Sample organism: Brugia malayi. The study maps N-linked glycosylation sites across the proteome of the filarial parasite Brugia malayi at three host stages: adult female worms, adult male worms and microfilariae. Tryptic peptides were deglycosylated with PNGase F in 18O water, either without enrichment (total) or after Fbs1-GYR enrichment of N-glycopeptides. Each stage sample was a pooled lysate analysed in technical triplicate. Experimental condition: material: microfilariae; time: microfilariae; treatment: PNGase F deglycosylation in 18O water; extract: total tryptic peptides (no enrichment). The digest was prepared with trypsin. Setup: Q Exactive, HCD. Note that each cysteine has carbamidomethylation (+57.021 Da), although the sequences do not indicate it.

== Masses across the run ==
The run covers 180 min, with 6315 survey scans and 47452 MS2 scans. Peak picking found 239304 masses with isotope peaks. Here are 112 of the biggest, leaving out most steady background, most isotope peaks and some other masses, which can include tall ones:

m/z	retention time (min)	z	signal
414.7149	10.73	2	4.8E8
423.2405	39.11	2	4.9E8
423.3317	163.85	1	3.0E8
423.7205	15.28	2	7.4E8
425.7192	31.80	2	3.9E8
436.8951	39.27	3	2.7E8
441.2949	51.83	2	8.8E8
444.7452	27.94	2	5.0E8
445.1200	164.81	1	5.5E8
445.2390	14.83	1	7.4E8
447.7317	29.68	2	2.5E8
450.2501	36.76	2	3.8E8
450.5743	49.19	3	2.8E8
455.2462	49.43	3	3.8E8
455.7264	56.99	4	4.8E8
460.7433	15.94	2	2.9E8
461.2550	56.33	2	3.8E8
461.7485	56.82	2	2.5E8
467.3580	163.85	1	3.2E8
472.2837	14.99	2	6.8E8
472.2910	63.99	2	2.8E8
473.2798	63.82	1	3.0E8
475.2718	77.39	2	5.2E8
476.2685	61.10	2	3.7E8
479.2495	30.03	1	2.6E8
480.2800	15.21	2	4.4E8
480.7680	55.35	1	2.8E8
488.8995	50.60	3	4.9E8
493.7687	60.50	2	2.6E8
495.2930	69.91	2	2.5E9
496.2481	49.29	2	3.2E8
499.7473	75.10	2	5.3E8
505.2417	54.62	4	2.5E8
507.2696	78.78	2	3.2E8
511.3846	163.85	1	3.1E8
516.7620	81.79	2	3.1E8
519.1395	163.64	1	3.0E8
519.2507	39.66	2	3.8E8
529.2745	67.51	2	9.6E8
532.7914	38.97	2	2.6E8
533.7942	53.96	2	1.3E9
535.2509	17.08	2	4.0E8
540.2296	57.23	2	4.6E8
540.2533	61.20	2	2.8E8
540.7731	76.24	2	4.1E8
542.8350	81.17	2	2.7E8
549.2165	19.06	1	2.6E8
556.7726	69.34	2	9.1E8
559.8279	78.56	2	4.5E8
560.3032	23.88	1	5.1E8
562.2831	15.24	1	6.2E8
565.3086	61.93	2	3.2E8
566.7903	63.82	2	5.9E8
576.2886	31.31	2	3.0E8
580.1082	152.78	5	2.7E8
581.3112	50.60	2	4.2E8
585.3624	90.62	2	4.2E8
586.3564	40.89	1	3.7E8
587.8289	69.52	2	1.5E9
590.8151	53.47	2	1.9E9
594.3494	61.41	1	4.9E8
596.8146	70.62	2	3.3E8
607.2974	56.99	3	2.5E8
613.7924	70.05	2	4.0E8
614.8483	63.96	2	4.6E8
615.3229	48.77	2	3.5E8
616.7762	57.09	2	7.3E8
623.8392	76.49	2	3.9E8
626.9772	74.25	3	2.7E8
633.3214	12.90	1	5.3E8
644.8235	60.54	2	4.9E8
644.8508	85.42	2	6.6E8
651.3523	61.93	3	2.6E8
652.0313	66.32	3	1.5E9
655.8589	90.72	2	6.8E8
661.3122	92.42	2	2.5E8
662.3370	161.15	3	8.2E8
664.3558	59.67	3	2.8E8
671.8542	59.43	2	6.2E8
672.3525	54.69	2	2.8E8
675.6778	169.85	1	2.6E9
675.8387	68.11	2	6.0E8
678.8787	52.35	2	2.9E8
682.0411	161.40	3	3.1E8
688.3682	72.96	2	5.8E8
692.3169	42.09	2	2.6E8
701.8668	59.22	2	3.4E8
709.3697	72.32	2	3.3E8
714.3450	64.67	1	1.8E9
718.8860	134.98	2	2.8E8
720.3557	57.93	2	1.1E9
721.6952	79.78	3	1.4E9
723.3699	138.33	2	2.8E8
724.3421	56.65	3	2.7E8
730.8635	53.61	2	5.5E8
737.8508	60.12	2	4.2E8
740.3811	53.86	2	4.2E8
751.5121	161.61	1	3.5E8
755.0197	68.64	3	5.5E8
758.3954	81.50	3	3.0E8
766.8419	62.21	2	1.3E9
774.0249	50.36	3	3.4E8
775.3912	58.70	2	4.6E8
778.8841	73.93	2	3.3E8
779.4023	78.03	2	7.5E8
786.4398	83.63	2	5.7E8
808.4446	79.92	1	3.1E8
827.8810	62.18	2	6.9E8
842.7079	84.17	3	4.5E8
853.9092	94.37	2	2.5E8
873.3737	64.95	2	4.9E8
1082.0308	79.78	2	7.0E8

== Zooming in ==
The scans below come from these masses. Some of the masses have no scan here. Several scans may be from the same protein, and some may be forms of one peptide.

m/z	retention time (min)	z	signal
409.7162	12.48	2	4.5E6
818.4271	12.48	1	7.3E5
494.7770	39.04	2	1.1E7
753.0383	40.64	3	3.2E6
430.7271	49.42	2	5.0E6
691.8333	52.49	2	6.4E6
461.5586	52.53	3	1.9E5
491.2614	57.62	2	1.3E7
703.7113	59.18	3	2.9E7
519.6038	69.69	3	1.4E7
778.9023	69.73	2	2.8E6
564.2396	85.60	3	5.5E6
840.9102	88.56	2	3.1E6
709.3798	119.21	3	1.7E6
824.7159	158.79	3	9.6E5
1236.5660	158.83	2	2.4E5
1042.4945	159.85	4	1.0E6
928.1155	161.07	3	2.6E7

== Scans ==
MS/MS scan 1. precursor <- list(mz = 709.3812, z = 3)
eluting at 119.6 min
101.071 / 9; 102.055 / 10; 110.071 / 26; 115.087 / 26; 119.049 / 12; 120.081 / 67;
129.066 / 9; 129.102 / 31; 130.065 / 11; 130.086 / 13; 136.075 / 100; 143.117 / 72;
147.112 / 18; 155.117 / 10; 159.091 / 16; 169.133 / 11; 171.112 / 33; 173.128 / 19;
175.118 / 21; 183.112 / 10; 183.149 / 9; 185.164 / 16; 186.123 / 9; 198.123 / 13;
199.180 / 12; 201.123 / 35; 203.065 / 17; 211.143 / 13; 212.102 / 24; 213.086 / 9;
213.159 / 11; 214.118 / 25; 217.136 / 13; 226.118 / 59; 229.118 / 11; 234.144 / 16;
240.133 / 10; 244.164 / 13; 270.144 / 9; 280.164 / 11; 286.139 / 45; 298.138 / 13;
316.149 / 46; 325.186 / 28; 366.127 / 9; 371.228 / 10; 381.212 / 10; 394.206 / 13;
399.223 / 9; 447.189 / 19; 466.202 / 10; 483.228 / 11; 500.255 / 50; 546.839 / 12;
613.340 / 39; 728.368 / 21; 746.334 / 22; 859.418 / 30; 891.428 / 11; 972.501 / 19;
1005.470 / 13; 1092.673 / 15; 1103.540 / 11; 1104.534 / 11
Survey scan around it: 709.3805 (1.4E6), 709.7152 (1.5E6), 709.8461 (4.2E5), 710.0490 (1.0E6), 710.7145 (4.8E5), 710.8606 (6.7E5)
Suggested sequence: GLDIPQVSLVVNYDLPNNR (very high)
Source protein: RNA helicase (Bm13697, A0A0J9YG30)
Marked peaks:
- Imm-Q, 101.07
- Imm-Y, 136.08
- a(2), 143.12
- b(2), 171.11
- y(1), 175.12
- b(3), 286.14
- internal PQV, 325.19
- a(4), 371.23
- b(4)-H2O, 381.21
- b(4), 399.22
- y(4)-NH3, 483.23
- y(4), 500.26
- y(5), 613.34
- y(6), 728.37
- y(7), 891.43
- y(8), 1005.47
- y(9), 1104.53

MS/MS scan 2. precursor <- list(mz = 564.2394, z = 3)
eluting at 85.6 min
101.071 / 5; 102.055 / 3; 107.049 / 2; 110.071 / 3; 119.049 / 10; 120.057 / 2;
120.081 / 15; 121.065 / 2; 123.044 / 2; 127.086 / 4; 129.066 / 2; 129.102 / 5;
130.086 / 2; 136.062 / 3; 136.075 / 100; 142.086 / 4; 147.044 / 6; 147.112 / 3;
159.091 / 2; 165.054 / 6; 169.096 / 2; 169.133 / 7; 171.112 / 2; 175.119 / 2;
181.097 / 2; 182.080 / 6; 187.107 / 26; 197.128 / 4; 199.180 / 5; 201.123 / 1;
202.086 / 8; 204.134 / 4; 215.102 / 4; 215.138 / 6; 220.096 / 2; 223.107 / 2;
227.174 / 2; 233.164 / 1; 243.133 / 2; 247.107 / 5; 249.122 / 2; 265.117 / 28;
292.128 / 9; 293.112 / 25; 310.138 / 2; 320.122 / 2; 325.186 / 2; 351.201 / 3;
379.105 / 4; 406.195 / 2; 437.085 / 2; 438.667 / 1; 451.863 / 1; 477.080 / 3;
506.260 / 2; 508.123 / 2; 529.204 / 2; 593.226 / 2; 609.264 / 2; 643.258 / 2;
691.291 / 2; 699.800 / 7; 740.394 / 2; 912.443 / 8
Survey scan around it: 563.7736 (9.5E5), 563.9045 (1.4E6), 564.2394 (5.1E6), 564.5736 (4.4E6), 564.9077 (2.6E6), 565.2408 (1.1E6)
Suggested sequence: unidentified

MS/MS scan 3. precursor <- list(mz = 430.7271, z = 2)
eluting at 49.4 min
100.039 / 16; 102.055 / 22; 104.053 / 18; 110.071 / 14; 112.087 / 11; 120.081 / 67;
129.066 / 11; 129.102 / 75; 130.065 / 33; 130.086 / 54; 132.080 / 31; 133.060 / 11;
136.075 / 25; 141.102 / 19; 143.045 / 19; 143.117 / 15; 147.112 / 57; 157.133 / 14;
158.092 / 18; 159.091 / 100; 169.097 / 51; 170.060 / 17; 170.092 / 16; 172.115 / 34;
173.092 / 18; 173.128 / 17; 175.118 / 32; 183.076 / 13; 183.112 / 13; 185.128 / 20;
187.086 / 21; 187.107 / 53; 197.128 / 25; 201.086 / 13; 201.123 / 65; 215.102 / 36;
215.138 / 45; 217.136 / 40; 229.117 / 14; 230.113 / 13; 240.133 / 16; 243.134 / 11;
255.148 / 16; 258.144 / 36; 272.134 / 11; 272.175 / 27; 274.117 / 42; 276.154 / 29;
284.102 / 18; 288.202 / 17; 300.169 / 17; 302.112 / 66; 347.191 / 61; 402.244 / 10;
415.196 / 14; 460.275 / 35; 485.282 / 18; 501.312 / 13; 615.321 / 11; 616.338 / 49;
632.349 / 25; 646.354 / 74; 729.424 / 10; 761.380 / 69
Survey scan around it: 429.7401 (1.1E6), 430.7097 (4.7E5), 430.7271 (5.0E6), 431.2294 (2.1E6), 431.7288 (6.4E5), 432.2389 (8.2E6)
Suggested sequence: VDWLAEK (high)
Source protein: RNA helicase (Bm13697, A0A0J9YG30)
Marked peaks:
- Imm-E, 102.06
- y(1)-H2O, 129.10
- y(1)-NH3, 130.09
- y(1), 147.11
- Imm-W, 159.09
- a(2), 187.11
- b(2), 215.10
- y(2)-H2O, 258.14
- y(2), 276.15
- y(3), 347.19
- internal DWL, 415.20
- y(4), 460.28
- y(5), 646.35
- y(6), 761.38

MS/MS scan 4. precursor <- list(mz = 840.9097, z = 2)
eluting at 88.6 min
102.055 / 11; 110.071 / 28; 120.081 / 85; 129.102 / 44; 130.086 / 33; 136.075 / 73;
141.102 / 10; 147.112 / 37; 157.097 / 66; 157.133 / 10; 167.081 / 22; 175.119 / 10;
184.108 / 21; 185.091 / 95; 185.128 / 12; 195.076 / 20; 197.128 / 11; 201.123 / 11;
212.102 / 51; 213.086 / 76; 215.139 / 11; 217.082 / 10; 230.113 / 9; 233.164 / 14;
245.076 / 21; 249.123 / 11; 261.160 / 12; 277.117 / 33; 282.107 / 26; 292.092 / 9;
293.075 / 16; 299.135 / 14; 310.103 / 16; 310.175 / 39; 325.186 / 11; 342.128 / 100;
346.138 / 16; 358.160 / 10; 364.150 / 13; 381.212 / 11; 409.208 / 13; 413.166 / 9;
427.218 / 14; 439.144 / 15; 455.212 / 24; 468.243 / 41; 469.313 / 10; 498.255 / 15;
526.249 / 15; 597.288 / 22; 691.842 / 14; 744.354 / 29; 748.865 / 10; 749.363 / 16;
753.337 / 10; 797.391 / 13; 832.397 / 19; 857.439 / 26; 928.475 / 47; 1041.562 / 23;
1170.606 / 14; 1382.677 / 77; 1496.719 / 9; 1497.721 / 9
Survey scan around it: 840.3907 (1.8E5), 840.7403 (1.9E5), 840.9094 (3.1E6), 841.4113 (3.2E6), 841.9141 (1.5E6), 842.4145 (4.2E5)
Suggested sequence: SPNPDEIALFESAYK (very high)
Source protein: Bm6201 (Bm6201, A0A0H5S906)
Marked peaks:
- Imm-E, 102.06
- Imm-F, 120.08
- y(1)-H2O, 129.10
- y(1)-NH3, 130.09
- Imm-Y, 136.08
- y(1), 147.11
- a(2), 157.10
- internal IA-CO, 157.13
- b(2)-H2O, 167.08
- internal PN-CO, 184.11
- b(2), 185.09
- internal IA, 185.13
- internal PN, 212.10
- internal PD, 213.09
- internal ES, 217.08
- internal LF-CO, 233.16
- internal DE, 245.08
- internal FE-CO, 249.12
- internal LF, 261.16
- internal FE, 277.12
- b(3)-NH3, 282.11
- b(3), 299.14
- y(2), 310.18
- internal PDE, 342.13
- internal FES-H2O, 346.14
- internal DEI, 358.16
- internal FES, 364.15
- y(3), 381.21
- internal PDEI, 455.21
- y(4), 468.24
- internal PDEIA, 526.25
- y(5), 597.29
- y(12)²⁺, 691.84
- y(6), 744.35
- y(13)²⁺, 748.87
- y(13)²⁺ M+1, 749.36
- b(7), 753.34
- y(14)²⁺, 797.39
- p-NH3²⁺, 832.40
- y(7), 857.44
- y(8), 928.48
- y(9), 1041.56
- y(10), 1170.61
- y(12), 1382.68
- y(13), 1496.72
- y(13) M+1, 1497.72

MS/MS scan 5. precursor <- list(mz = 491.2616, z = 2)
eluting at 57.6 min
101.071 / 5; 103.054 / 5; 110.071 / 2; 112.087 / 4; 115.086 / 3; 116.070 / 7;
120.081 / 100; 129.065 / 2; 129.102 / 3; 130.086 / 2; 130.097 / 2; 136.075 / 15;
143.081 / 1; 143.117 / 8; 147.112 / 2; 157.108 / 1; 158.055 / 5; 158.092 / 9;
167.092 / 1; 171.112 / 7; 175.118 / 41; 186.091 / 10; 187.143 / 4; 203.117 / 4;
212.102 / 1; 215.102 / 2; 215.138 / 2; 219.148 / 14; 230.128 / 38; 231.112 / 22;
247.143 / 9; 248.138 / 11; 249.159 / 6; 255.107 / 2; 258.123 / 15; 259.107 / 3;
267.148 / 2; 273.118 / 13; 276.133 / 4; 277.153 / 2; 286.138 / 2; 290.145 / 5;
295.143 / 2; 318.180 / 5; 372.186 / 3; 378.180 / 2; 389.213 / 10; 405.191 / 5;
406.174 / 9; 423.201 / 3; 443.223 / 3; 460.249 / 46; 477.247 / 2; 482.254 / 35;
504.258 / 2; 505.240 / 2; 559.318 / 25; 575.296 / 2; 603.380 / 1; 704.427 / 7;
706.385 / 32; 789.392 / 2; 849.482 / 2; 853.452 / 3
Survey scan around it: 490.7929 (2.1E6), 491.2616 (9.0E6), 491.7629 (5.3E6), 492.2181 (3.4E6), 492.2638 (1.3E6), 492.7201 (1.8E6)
Suggested sequence: QFFVAVDR (very high)
Source protein: RNA helicase (Bm13697, A0A0J9YG30)
Marked peaks:
- a(1), 101.07
- Imm-R-NH3, 112.09
- Imm-F, 120.08
- internal VA-CO, 143.12
- y(1)-H2O, 157.11
- y(1)-NH3, 158.09
- internal VA, 171.11
- y(1), 175.12
- internal VD, 215.10
- internal FV-CO, 219.15
- internal FV, 247.14
- a(2), 248.14
- b(2)-H2O, 258.12
- b(2)-NH3, 259.11
- internal FF-CO, 267.15
- y(2)-NH3, 273.12
- b(2), 276.13
- internal AVD, 286.14
- y(2), 290.15
- internal FF, 295.14
- internal FVA, 318.18
- y(3)-NH3, 372.19
- y(3), 389.21
- b(3)-H2O, 405.19
- b(3)-NH3, 406.17
- b(3), 423.20
- y(4)-NH3, 443.22
- y(4), 460.25
- p-H2O²⁺, 482.25
- b(4)-H2O, 504.26
- b(4)-NH3, 505.24
- y(5), 559.32
- b(5)-H2O, 575.30
- y(6), 706.39
- b(7)-H2O, 789.39
- y(7), 853.45

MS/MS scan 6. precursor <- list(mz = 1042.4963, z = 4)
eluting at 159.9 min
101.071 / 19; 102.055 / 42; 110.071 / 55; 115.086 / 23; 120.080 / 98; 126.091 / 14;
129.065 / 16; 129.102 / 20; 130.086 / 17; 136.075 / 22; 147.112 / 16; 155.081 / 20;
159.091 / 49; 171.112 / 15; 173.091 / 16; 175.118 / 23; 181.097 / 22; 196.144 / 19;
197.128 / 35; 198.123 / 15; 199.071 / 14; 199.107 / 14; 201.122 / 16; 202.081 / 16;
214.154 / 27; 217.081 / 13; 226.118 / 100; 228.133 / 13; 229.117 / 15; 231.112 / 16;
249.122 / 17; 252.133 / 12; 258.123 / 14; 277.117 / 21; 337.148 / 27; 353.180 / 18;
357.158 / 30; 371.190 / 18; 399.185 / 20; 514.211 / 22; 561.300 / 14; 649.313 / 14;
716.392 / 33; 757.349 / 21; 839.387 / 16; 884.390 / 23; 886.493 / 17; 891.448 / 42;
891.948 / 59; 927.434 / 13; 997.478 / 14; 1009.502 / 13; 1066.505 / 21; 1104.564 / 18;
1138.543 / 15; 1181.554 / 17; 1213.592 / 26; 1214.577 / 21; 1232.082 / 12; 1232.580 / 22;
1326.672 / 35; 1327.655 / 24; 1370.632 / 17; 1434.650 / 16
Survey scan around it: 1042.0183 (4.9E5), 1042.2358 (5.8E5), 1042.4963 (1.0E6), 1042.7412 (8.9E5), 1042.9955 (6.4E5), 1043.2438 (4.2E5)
Suggested sequence: QIEPTAEDLSNVEFETSEEVDVVHTFDSMGLGEELLR isolated at M+2 (high)
Source protein: RNA helicase (Bm13697, A0A0J9YG30)
Marked peaks:
- a(1), 101.07
- Imm-E, 102.06
- Imm-H, 110.07
- Imm-F, 120.08
- y(1), 175.12
- a(2), 214.15
- internal GLG, 228.13
- b(3)-H2O, 353.18
- b(3), 371.19
- internal EPTA, 399.19
- internal PTAED, 514.21
- y(6), 716.39
- b(8), 884.39
- y(8), 886.49
- b(9), 997.48
- b(10)-H2O, 1066.51
- y(10), 1104.56
- y(21)²⁺, 1181.55
- y(22)²⁺, 1232.08
- y(22)²⁺ M+1, 1232.58
- y(25)²⁺, 1434.65

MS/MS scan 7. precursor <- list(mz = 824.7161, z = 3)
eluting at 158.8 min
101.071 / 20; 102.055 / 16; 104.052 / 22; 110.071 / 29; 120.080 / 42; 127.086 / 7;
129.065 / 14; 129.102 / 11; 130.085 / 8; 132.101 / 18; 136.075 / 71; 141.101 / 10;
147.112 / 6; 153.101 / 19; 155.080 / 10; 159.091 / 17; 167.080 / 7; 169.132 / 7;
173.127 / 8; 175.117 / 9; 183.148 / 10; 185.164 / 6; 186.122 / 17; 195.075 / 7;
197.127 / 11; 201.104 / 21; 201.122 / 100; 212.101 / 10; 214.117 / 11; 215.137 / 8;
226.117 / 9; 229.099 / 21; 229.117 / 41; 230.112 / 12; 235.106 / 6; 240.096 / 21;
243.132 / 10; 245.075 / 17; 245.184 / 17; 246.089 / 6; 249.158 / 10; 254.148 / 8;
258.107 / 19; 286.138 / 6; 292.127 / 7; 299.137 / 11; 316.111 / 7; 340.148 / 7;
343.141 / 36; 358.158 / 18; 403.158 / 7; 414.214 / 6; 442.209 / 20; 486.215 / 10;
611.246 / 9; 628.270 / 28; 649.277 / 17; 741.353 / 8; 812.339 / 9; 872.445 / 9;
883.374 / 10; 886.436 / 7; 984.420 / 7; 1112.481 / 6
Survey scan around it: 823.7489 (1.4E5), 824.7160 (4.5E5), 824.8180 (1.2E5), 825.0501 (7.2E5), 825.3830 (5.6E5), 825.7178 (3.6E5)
Suggested sequence: DIEQYYATQIDEMPMNVADLI (very high)
Source protein: RNA helicase (Bm13697, A0A0J9YG30)
Marked peaks:
- Imm-Q, 101.07
- Imm-E, 102.06
- Imm-M, 104.05
- y(1), 132.10
- Imm-Y, 136.08
- a(2), 201.12
- b(2), 229.12
- y(2), 245.18
- internal VAD, 286.14
- b(3)-H2O, 340.15
- internal PMN, 343.14
- b(3), 358.16
- internal PMNV, 442.21
- b(4), 486.22
- internal PMNVAD, 628.27
- b(5), 649.28
- b(6), 812.34
- y(8), 872.45
- b(7), 883.37
- b(8), 984.42
- b(9), 1112.48

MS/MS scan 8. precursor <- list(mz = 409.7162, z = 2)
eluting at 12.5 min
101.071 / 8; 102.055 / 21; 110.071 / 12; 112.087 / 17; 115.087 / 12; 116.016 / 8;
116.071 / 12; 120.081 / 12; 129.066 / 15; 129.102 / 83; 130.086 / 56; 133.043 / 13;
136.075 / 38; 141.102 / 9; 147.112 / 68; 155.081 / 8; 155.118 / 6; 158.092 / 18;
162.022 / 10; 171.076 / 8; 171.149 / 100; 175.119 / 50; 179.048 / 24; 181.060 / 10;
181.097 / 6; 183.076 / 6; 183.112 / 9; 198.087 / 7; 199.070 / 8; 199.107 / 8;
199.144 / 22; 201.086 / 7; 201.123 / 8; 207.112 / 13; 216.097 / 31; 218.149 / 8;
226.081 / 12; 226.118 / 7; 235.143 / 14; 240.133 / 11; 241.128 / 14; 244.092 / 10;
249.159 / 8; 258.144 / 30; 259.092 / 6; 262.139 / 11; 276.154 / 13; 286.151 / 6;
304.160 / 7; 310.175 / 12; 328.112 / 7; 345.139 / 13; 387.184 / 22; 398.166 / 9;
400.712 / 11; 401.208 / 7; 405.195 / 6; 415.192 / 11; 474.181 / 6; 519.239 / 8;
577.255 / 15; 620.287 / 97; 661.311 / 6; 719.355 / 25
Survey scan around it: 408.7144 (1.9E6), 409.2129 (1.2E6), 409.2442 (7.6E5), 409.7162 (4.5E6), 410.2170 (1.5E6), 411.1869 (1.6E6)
Suggested sequence: VVTNEEK (very high)
Source protein: Bm6201 (Bm6201, A0A0H5S906)
Marked peaks:
- Imm-E, 102.06
- y(1)-H2O, 129.10
- y(1)-NH3, 130.09
- y(1), 147.11
- a(2), 171.15
- internal VT-H2O, 183.11
- internal TN-H2O, 198.09
- b(2), 199.14
- internal VT, 201.12
- internal TN, 216.10
- internal NE-H2O, 226.08
- internal NE, 244.09
- y(2)-H2O, 258.14
- internal EE, 259.09
- y(2), 276.15
- internal TNE, 345.14
- y(3)-H2O, 387.18
- p-H2O²⁺, 400.71
- y(3), 405.20
- internal TNEE, 474.18
- y(4), 519.24
- y(5), 620.29
- y(6), 719.36

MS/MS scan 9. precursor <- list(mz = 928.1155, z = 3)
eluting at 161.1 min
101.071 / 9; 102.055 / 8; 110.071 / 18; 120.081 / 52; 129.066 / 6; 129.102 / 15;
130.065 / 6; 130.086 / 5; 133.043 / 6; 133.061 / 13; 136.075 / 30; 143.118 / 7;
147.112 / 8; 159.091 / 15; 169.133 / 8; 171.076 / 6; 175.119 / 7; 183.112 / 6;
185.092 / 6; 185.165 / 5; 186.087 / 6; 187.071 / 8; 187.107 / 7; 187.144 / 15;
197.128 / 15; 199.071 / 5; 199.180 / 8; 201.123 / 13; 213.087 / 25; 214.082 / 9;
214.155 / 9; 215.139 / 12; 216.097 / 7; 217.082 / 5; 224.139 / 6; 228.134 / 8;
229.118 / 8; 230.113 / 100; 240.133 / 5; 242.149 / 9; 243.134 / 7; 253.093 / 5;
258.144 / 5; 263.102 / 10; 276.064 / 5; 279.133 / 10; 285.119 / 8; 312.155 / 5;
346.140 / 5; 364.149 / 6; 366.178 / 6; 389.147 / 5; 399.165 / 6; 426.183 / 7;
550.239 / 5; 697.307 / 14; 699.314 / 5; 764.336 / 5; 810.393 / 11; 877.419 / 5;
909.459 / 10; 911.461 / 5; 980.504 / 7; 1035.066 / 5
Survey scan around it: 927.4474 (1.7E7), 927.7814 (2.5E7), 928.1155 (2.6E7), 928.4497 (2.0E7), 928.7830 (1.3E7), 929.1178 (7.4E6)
Suggested sequence: FDTLCDLYDTLTITQAVIFCNTR isolated at M+2 (high)
Source protein: RNA helicase (Bm13697, A0A0J9YG30)
Marked peaks:
- Imm-Q, 101.07
- Imm-F, 120.08
- Imm-C(cam), 133.04
- Imm-Y, 136.08
- y(1), 175.12
- b(2), 263.10
- b(3)-H2O, 346.14
- b(3), 364.15
- internal LCD, 389.15
- y(4), 550.24
- y(5), 697.31
- y(6), 810.39
- y(7), 909.46
- y(8), 980.50

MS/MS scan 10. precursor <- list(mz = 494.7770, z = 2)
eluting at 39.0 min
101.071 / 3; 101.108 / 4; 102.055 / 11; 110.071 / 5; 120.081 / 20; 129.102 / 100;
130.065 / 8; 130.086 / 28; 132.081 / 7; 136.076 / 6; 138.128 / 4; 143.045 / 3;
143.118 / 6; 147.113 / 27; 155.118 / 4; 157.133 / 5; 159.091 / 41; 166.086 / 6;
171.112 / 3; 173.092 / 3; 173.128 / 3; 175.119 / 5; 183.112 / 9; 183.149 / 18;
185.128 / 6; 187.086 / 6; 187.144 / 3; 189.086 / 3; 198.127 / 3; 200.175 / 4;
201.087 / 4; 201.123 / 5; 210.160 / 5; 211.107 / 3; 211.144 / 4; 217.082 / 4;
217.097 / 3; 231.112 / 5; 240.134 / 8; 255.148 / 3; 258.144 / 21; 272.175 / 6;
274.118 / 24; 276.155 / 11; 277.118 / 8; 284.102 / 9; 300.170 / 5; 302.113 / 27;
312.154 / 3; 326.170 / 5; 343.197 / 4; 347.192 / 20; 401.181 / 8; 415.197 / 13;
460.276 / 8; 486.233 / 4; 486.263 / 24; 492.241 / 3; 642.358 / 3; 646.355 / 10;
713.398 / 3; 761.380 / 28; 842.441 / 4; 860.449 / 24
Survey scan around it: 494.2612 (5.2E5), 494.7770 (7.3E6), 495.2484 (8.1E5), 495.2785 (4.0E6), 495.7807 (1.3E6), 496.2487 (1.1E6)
Against scan 3, the neutral mass is about 128.10 Da heavier. Recurring here: scan 3's y(1), y(2), y(3), y(4), y(5) and y(6). Shifted by that mass: that scan's b(2) to 343.20 (b(3) here).
Suggested sequence: KVDWLAEK (very high)
Source protein: RNA helicase (Bm13697, A0A0J9YG30)
Marked peaks:
- a(1), 101.11
- Imm-E, 102.06
- y(1)-H2O, 129.10
- y(1)-NH3, 130.09
- y(1), 147.11
- internal LA-CO, 157.13
- Imm-W, 159.09
- internal AE-CO, 173.09
- internal LA, 185.13
- a(2), 200.18
- internal AE, 201.09
- b(2)-H2O, 210.16
- b(2)-NH3, 211.14
- y(2)-H2O, 258.14
- internal WL-CO, 272.18
- internal DW-CO, 274.12
- y(2), 276.16
- internal WL, 300.17
- internal DW, 302.11
- b(3)-NH3, 326.17
- b(3), 343.20
- y(3), 347.19
- internal VDW, 401.18
- internal DWL, 415.20
- y(4), 460.28
- internal DWLA, 486.23
- p-NH3²⁺, 486.26
- b(5), 642.36
- y(5), 646.36
- b(6), 713.40
- y(6), 761.38
- b(7), 842.44
- y(7), 860.45

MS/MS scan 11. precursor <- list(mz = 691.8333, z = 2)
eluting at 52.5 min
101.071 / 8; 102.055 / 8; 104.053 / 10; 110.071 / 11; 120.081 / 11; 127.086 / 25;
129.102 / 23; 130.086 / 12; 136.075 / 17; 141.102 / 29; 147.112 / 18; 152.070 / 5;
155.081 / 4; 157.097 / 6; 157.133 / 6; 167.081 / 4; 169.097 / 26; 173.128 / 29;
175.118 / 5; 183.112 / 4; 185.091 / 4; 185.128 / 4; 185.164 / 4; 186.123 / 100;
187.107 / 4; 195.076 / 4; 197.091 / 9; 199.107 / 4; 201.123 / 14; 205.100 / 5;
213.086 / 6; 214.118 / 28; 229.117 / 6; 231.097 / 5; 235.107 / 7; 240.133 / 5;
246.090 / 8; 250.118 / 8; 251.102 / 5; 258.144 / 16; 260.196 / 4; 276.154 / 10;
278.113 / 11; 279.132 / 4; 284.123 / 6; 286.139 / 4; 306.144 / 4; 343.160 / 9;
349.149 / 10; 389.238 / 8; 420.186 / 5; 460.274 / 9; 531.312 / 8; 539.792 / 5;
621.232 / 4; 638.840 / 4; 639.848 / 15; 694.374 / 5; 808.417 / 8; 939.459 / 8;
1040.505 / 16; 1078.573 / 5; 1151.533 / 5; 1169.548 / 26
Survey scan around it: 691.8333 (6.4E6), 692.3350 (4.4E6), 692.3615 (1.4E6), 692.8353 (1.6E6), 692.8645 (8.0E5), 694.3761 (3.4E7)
Suggested sequence: NVETMNYAAIEK (very high)
Source protein: Dihydrolipoyllysine-residue succinyltransferase component of 2-oxoglutarate dehydrogenase complex, mitochondrial (bma-dlst-1.2, A0A0H5S9A3)
Marked peaks:
- Imm-E, 102.06
- Imm-M, 104.05
- y(1)-H2O, 129.10
- y(1)-NH3, 130.09
- Imm-Y, 136.08
- y(1), 147.11
- internal AI-CO, 157.13
- internal AI, 185.13
- a(2), 186.12
- b(2)-NH3, 197.09
- internal VE-CO, 201.12
- internal ET-H2O, 213.09
- b(2), 214.12
- internal VE, 229.12
- internal ET, 231.10
- internal YA, 235.11
- internal MN, 246.09
- internal NY-CO, 250.12
- y(2)-H2O, 258.14
- y(2), 276.15
- internal NY, 278.11
- internal YAA, 306.14
- b(3), 343.16
- internal NYA, 349.15
- y(3), 389.24
- internal NYAA, 420.19
- y(4), 460.27
- y(5), 531.31
- y(6), 694.37
- y(7), 808.42
- y(8), 939.46
- y(9), 1040.51
- y(10)-H2O, 1151.53
- y(10), 1169.55

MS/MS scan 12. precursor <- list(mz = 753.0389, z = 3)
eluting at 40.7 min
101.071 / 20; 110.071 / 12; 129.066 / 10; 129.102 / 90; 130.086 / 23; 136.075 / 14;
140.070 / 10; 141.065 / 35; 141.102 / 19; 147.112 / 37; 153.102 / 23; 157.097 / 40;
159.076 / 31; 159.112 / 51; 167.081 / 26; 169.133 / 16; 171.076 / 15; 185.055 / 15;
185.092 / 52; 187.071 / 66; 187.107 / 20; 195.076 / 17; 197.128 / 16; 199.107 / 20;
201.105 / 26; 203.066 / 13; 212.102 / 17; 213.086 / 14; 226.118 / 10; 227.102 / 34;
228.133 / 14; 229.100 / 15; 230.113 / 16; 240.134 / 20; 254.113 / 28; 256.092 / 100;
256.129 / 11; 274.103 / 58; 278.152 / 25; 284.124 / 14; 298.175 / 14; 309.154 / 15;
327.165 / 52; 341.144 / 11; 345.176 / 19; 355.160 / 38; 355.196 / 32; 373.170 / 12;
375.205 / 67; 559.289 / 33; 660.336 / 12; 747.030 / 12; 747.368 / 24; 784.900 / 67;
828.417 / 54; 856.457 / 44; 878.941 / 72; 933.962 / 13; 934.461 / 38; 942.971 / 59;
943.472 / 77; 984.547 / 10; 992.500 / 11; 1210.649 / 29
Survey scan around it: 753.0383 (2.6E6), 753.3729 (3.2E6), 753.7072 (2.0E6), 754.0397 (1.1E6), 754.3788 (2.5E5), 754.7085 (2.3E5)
Suggested sequence: ADSVQTSPSSSPEKPVTPSPMK (very high)
Source protein: Dihydrolipoyllysine-residue succinyltransferase component of 2-oxoglutarate dehydrogenase complex, mitochondrial (bma-dlst-1.2, A0A0H5S9A3)
Marked peaks:
- Imm-Q, 101.07
- y(1)-H2O, 129.10
- y(1)-NH3, 130.09
- y(1), 147.11
- internal SP-CO, 157.10
- a(2), 159.08
- internal SV-CO, 159.11
- internal SP-H2O, 167.08
- internal PV-CO, 169.13
- internal DS-H2O, 185.06
- internal SP, 185.09
- b(2), 187.07
- internal SV, 187.11
- internal PV, 197.13
- internal TP, 199.11
- internal PM-CO, 201.11
- internal DS, 203.07
- internal QT-H2O, 212.10
- internal PE, 227.10
- internal VQ, 228.13
- internal PM, 229.10
- internal QT, 230.11
- b(3)-H2O, 256.09
- b(3), 274.10
- y(2), 278.15
- internal PVT, 298.18
- a(4), 345.18
- b(4)-H2O, 355.16
- internal PEK, 355.20
- b(4), 373.17
- y(3), 375.21
- y(5), 559.29
- y(6), 660.34
- p-H2O³⁺, 747.03
- p-NH3³⁺, 747.37
- y(15)²⁺, 784.90
- y(16)²⁺, 828.42
- y(8), 856.46
- y(17)²⁺, 878.94
- y(18)-H2O²⁺, 933.96
- y(18)-NH3²⁺, 934.46
- y(18)²⁺, 942.97
- y(18)²⁺ M+1, 943.47
- y(9), 984.55
- y(19)²⁺, 992.50
- y(11), 1210.65

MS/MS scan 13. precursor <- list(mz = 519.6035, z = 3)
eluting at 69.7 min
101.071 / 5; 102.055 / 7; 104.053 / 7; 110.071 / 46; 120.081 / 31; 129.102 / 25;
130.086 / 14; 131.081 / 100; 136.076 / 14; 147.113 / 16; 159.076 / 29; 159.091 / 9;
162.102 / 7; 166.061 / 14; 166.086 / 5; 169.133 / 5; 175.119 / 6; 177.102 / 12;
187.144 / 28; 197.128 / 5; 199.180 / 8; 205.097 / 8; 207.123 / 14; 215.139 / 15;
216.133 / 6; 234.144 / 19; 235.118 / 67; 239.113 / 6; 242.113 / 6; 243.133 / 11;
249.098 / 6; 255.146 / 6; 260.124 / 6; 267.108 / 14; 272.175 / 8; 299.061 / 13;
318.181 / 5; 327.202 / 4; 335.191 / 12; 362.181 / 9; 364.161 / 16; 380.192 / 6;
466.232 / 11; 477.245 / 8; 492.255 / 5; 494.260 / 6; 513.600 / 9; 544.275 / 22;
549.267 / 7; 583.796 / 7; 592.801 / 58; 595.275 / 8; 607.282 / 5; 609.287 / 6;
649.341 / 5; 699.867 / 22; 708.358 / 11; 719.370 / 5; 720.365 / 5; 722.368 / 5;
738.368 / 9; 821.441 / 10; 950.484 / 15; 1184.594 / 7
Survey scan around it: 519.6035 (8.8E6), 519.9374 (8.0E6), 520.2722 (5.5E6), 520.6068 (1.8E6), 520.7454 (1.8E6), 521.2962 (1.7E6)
Suggested sequence: SATLPHEILEMTSK (very high)
Source protein: RNA helicase (Bm13697, A0A0J9YG30)
Marked peaks:
- Imm-E, 102.06
- Imm-M, 104.05
- Imm-H, 110.07
- y(1)-H2O, 129.10
- y(1)-NH3, 130.09
- a(2), 131.08
- y(1), 147.11
- b(2), 159.08
- internal TL-CO, 187.14
- internal TL-H2O, 197.13
- internal PH-CO, 207.12
- internal TL, 215.14
- y(2)-H2O, 216.13
- y(2), 234.14
- internal PH, 235.12
- internal HE-CO, 239.11
- b(3)-H2O, 242.11
- internal EI, 243.13
- internal HE-H2O, 249.10
- b(3), 260.12
- internal HE, 267.11
- y(3), 335.19
- internal HEI-H2O, 362.18
- internal PHE, 364.16
- internal HEI, 380.19
- y(4), 466.23
- internal LPHE, 477.25
- p-H2O³⁺, 513.60
- y(9)²⁺, 544.28
- y(10)-H2O²⁺, 583.80
- y(10)²⁺, 592.80
- y(5), 595.28
- y(11)²⁺, 649.34
- y(12)²⁺, 699.87
- y(6), 708.36
- internal PHEILE, 719.37
- y(7), 821.44
- y(8), 950.48
- y(10), 1184.59

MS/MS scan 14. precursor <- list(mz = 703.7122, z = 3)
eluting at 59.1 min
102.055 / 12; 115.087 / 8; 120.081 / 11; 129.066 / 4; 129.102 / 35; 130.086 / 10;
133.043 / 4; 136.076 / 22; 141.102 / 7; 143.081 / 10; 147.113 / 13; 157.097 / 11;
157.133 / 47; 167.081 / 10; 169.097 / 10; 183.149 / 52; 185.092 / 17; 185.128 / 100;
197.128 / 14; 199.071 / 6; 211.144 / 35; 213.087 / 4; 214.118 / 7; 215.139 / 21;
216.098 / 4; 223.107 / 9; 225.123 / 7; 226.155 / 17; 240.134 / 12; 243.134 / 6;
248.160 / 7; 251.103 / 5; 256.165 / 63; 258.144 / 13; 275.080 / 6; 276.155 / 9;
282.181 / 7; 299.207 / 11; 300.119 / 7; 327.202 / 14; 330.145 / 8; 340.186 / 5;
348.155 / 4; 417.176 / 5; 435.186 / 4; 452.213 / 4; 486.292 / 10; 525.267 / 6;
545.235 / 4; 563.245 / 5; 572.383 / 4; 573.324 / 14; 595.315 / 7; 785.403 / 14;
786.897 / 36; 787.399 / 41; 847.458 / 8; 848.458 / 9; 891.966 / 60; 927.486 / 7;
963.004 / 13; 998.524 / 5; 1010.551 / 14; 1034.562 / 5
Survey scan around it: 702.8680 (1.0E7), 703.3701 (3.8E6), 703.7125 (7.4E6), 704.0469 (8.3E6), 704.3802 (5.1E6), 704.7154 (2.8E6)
Suggested sequence: IAAAPLPSYSQPKPDSPIEK (very high)
Source protein: Dihydrolipoyllysine-residue succinyltransferase component of 2-oxoglutarate dehydrogenase complex, mitochondrial (bma-dlst-1.2, A0A0H5S9A3)
Marked peaks:
- Imm-E, 102.06
- internal AA-CO, 115.09
- y(1)-H2O, 129.10
- y(1)-NH3, 130.09
- Imm-Y, 136.08
- internal AP-CO, 141.10
- internal AA, 143.08
- y(1), 147.11
- internal PS-CO, 157.10
- a(2), 157.13
- internal PS-H2O, 167.08
- internal AP, 169.10
- internal PL-CO, 183.15
- internal PS, 185.09
- b(2), 185.13
- internal PL, 211.14
- internal PD, 213.09
- internal AAA, 214.12
- internal IE-CO, 215.14
- internal SQ, 216.10
- internal SY-CO, 223.11
- internal IE-H2O, 225.12
- internal PK, 226.16
- internal AAP, 240.13
- internal IE, 243.13
- internal SY, 251.10
- b(3), 256.17
- y(2)-H2O, 258.14
- y(2), 276.16
- internal APL, 282.18
- a(4), 299.21
- internal PDS, 300.12
- b(4), 327.20
- internal PSY-H2O, 330.15
- internal PIE, 340.19
- internal PSY, 348.16
- internal PSYS, 435.19
- y(4), 486.29
- internal PKPDS, 525.27
- internal PSYSQ, 563.25
- y(5), 573.32
- y(7), 785.40
- y(14)²⁺, 786.90
- y(14)²⁺ M+1, 787.40
- y(16)²⁺, 891.97
- y(17)²⁺, 927.49
- y(18)²⁺, 963.00
- y(19)²⁺, 998.52
- y(9), 1010.55

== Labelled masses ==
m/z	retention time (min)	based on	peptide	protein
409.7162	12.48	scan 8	VVTNEEK	Bm6201 (A0A0H5S906)
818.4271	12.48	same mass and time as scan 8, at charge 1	VVTNEEK	Bm6201 (A0A0H5S906)
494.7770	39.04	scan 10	KVDWLAEK	RNA helicase (A0A0J9YG30)
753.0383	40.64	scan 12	ADSVQTSPSSSPEKPVTPSPMK	bma-dlst-1.2
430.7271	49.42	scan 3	VDWLAEK	RNA helicase (A0A0J9YG30)
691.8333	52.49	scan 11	NVETMNYAAIEK	bma-dlst-1.2
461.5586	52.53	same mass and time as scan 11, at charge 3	NVETMNYAAIEK	bma-dlst-1.2
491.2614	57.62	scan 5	QFFVAVDR	RNA helicase (A0A0J9YG30)
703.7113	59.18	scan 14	IAAAPLPSYSQPKPDSPIEK	bma-dlst-1.2
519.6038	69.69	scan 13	SATLPHEILEMTSK	RNA helicase (A0A0J9YG30)
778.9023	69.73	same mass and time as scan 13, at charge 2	SATLPHEILEMTSK	RNA helicase (A0A0J9YG30)
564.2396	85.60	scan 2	no label	-
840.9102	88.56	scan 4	SPNPDEIALFESAYK	Bm6201 (A0A0H5S906)
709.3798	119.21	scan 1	GLDIPQVSLVVNYDLPNNR	RNA helicase (A0A0J9YG30)
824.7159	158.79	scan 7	DIEQYYATQIDEMPMNVADLI	RNA helicase (A0A0J9YG30)
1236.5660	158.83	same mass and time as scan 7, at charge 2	DIEQYYATQIDEMPMNVADLI	RNA helicase (A0A0J9YG30)
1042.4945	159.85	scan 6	QIEPTAEDLSNVEFETSEEVDVVHTFDSMGLGEELLR isolated at M+2	RNA helicase (A0A0J9YG30)
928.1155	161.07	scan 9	FDTLCDLYDTLTITQAVIFCNTR isolated at M+2	RNA helicase (A0A0J9YG30)

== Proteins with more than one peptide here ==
- Scans 1, 3, 5, 6, 7, 9, 10 and 13: 8 peptides of RNA helicase (Bm13697, A0A0J9YG30). These scans cover residues 8-44, 211-224, 246-253, 258-280, 282-289, 333-351 and 384-404 of its 404 residues.
- Scans 4 and 8: 2 peptides of Bm6201 (Bm6201, A0A0H5S906). These scans cover residues 146-167 of its 208 residues.
- Scans 11, 12 and 14: 3 peptides of Dihydrolipoyllysine-residue succinyltransferase component of 2-oxoglutarate dehydrogenase complex, mitochondrial (bma-dlst-1.2, A0A0H5S9A3). These scans cover residues 174-215 and 341-352 of its 460 residues.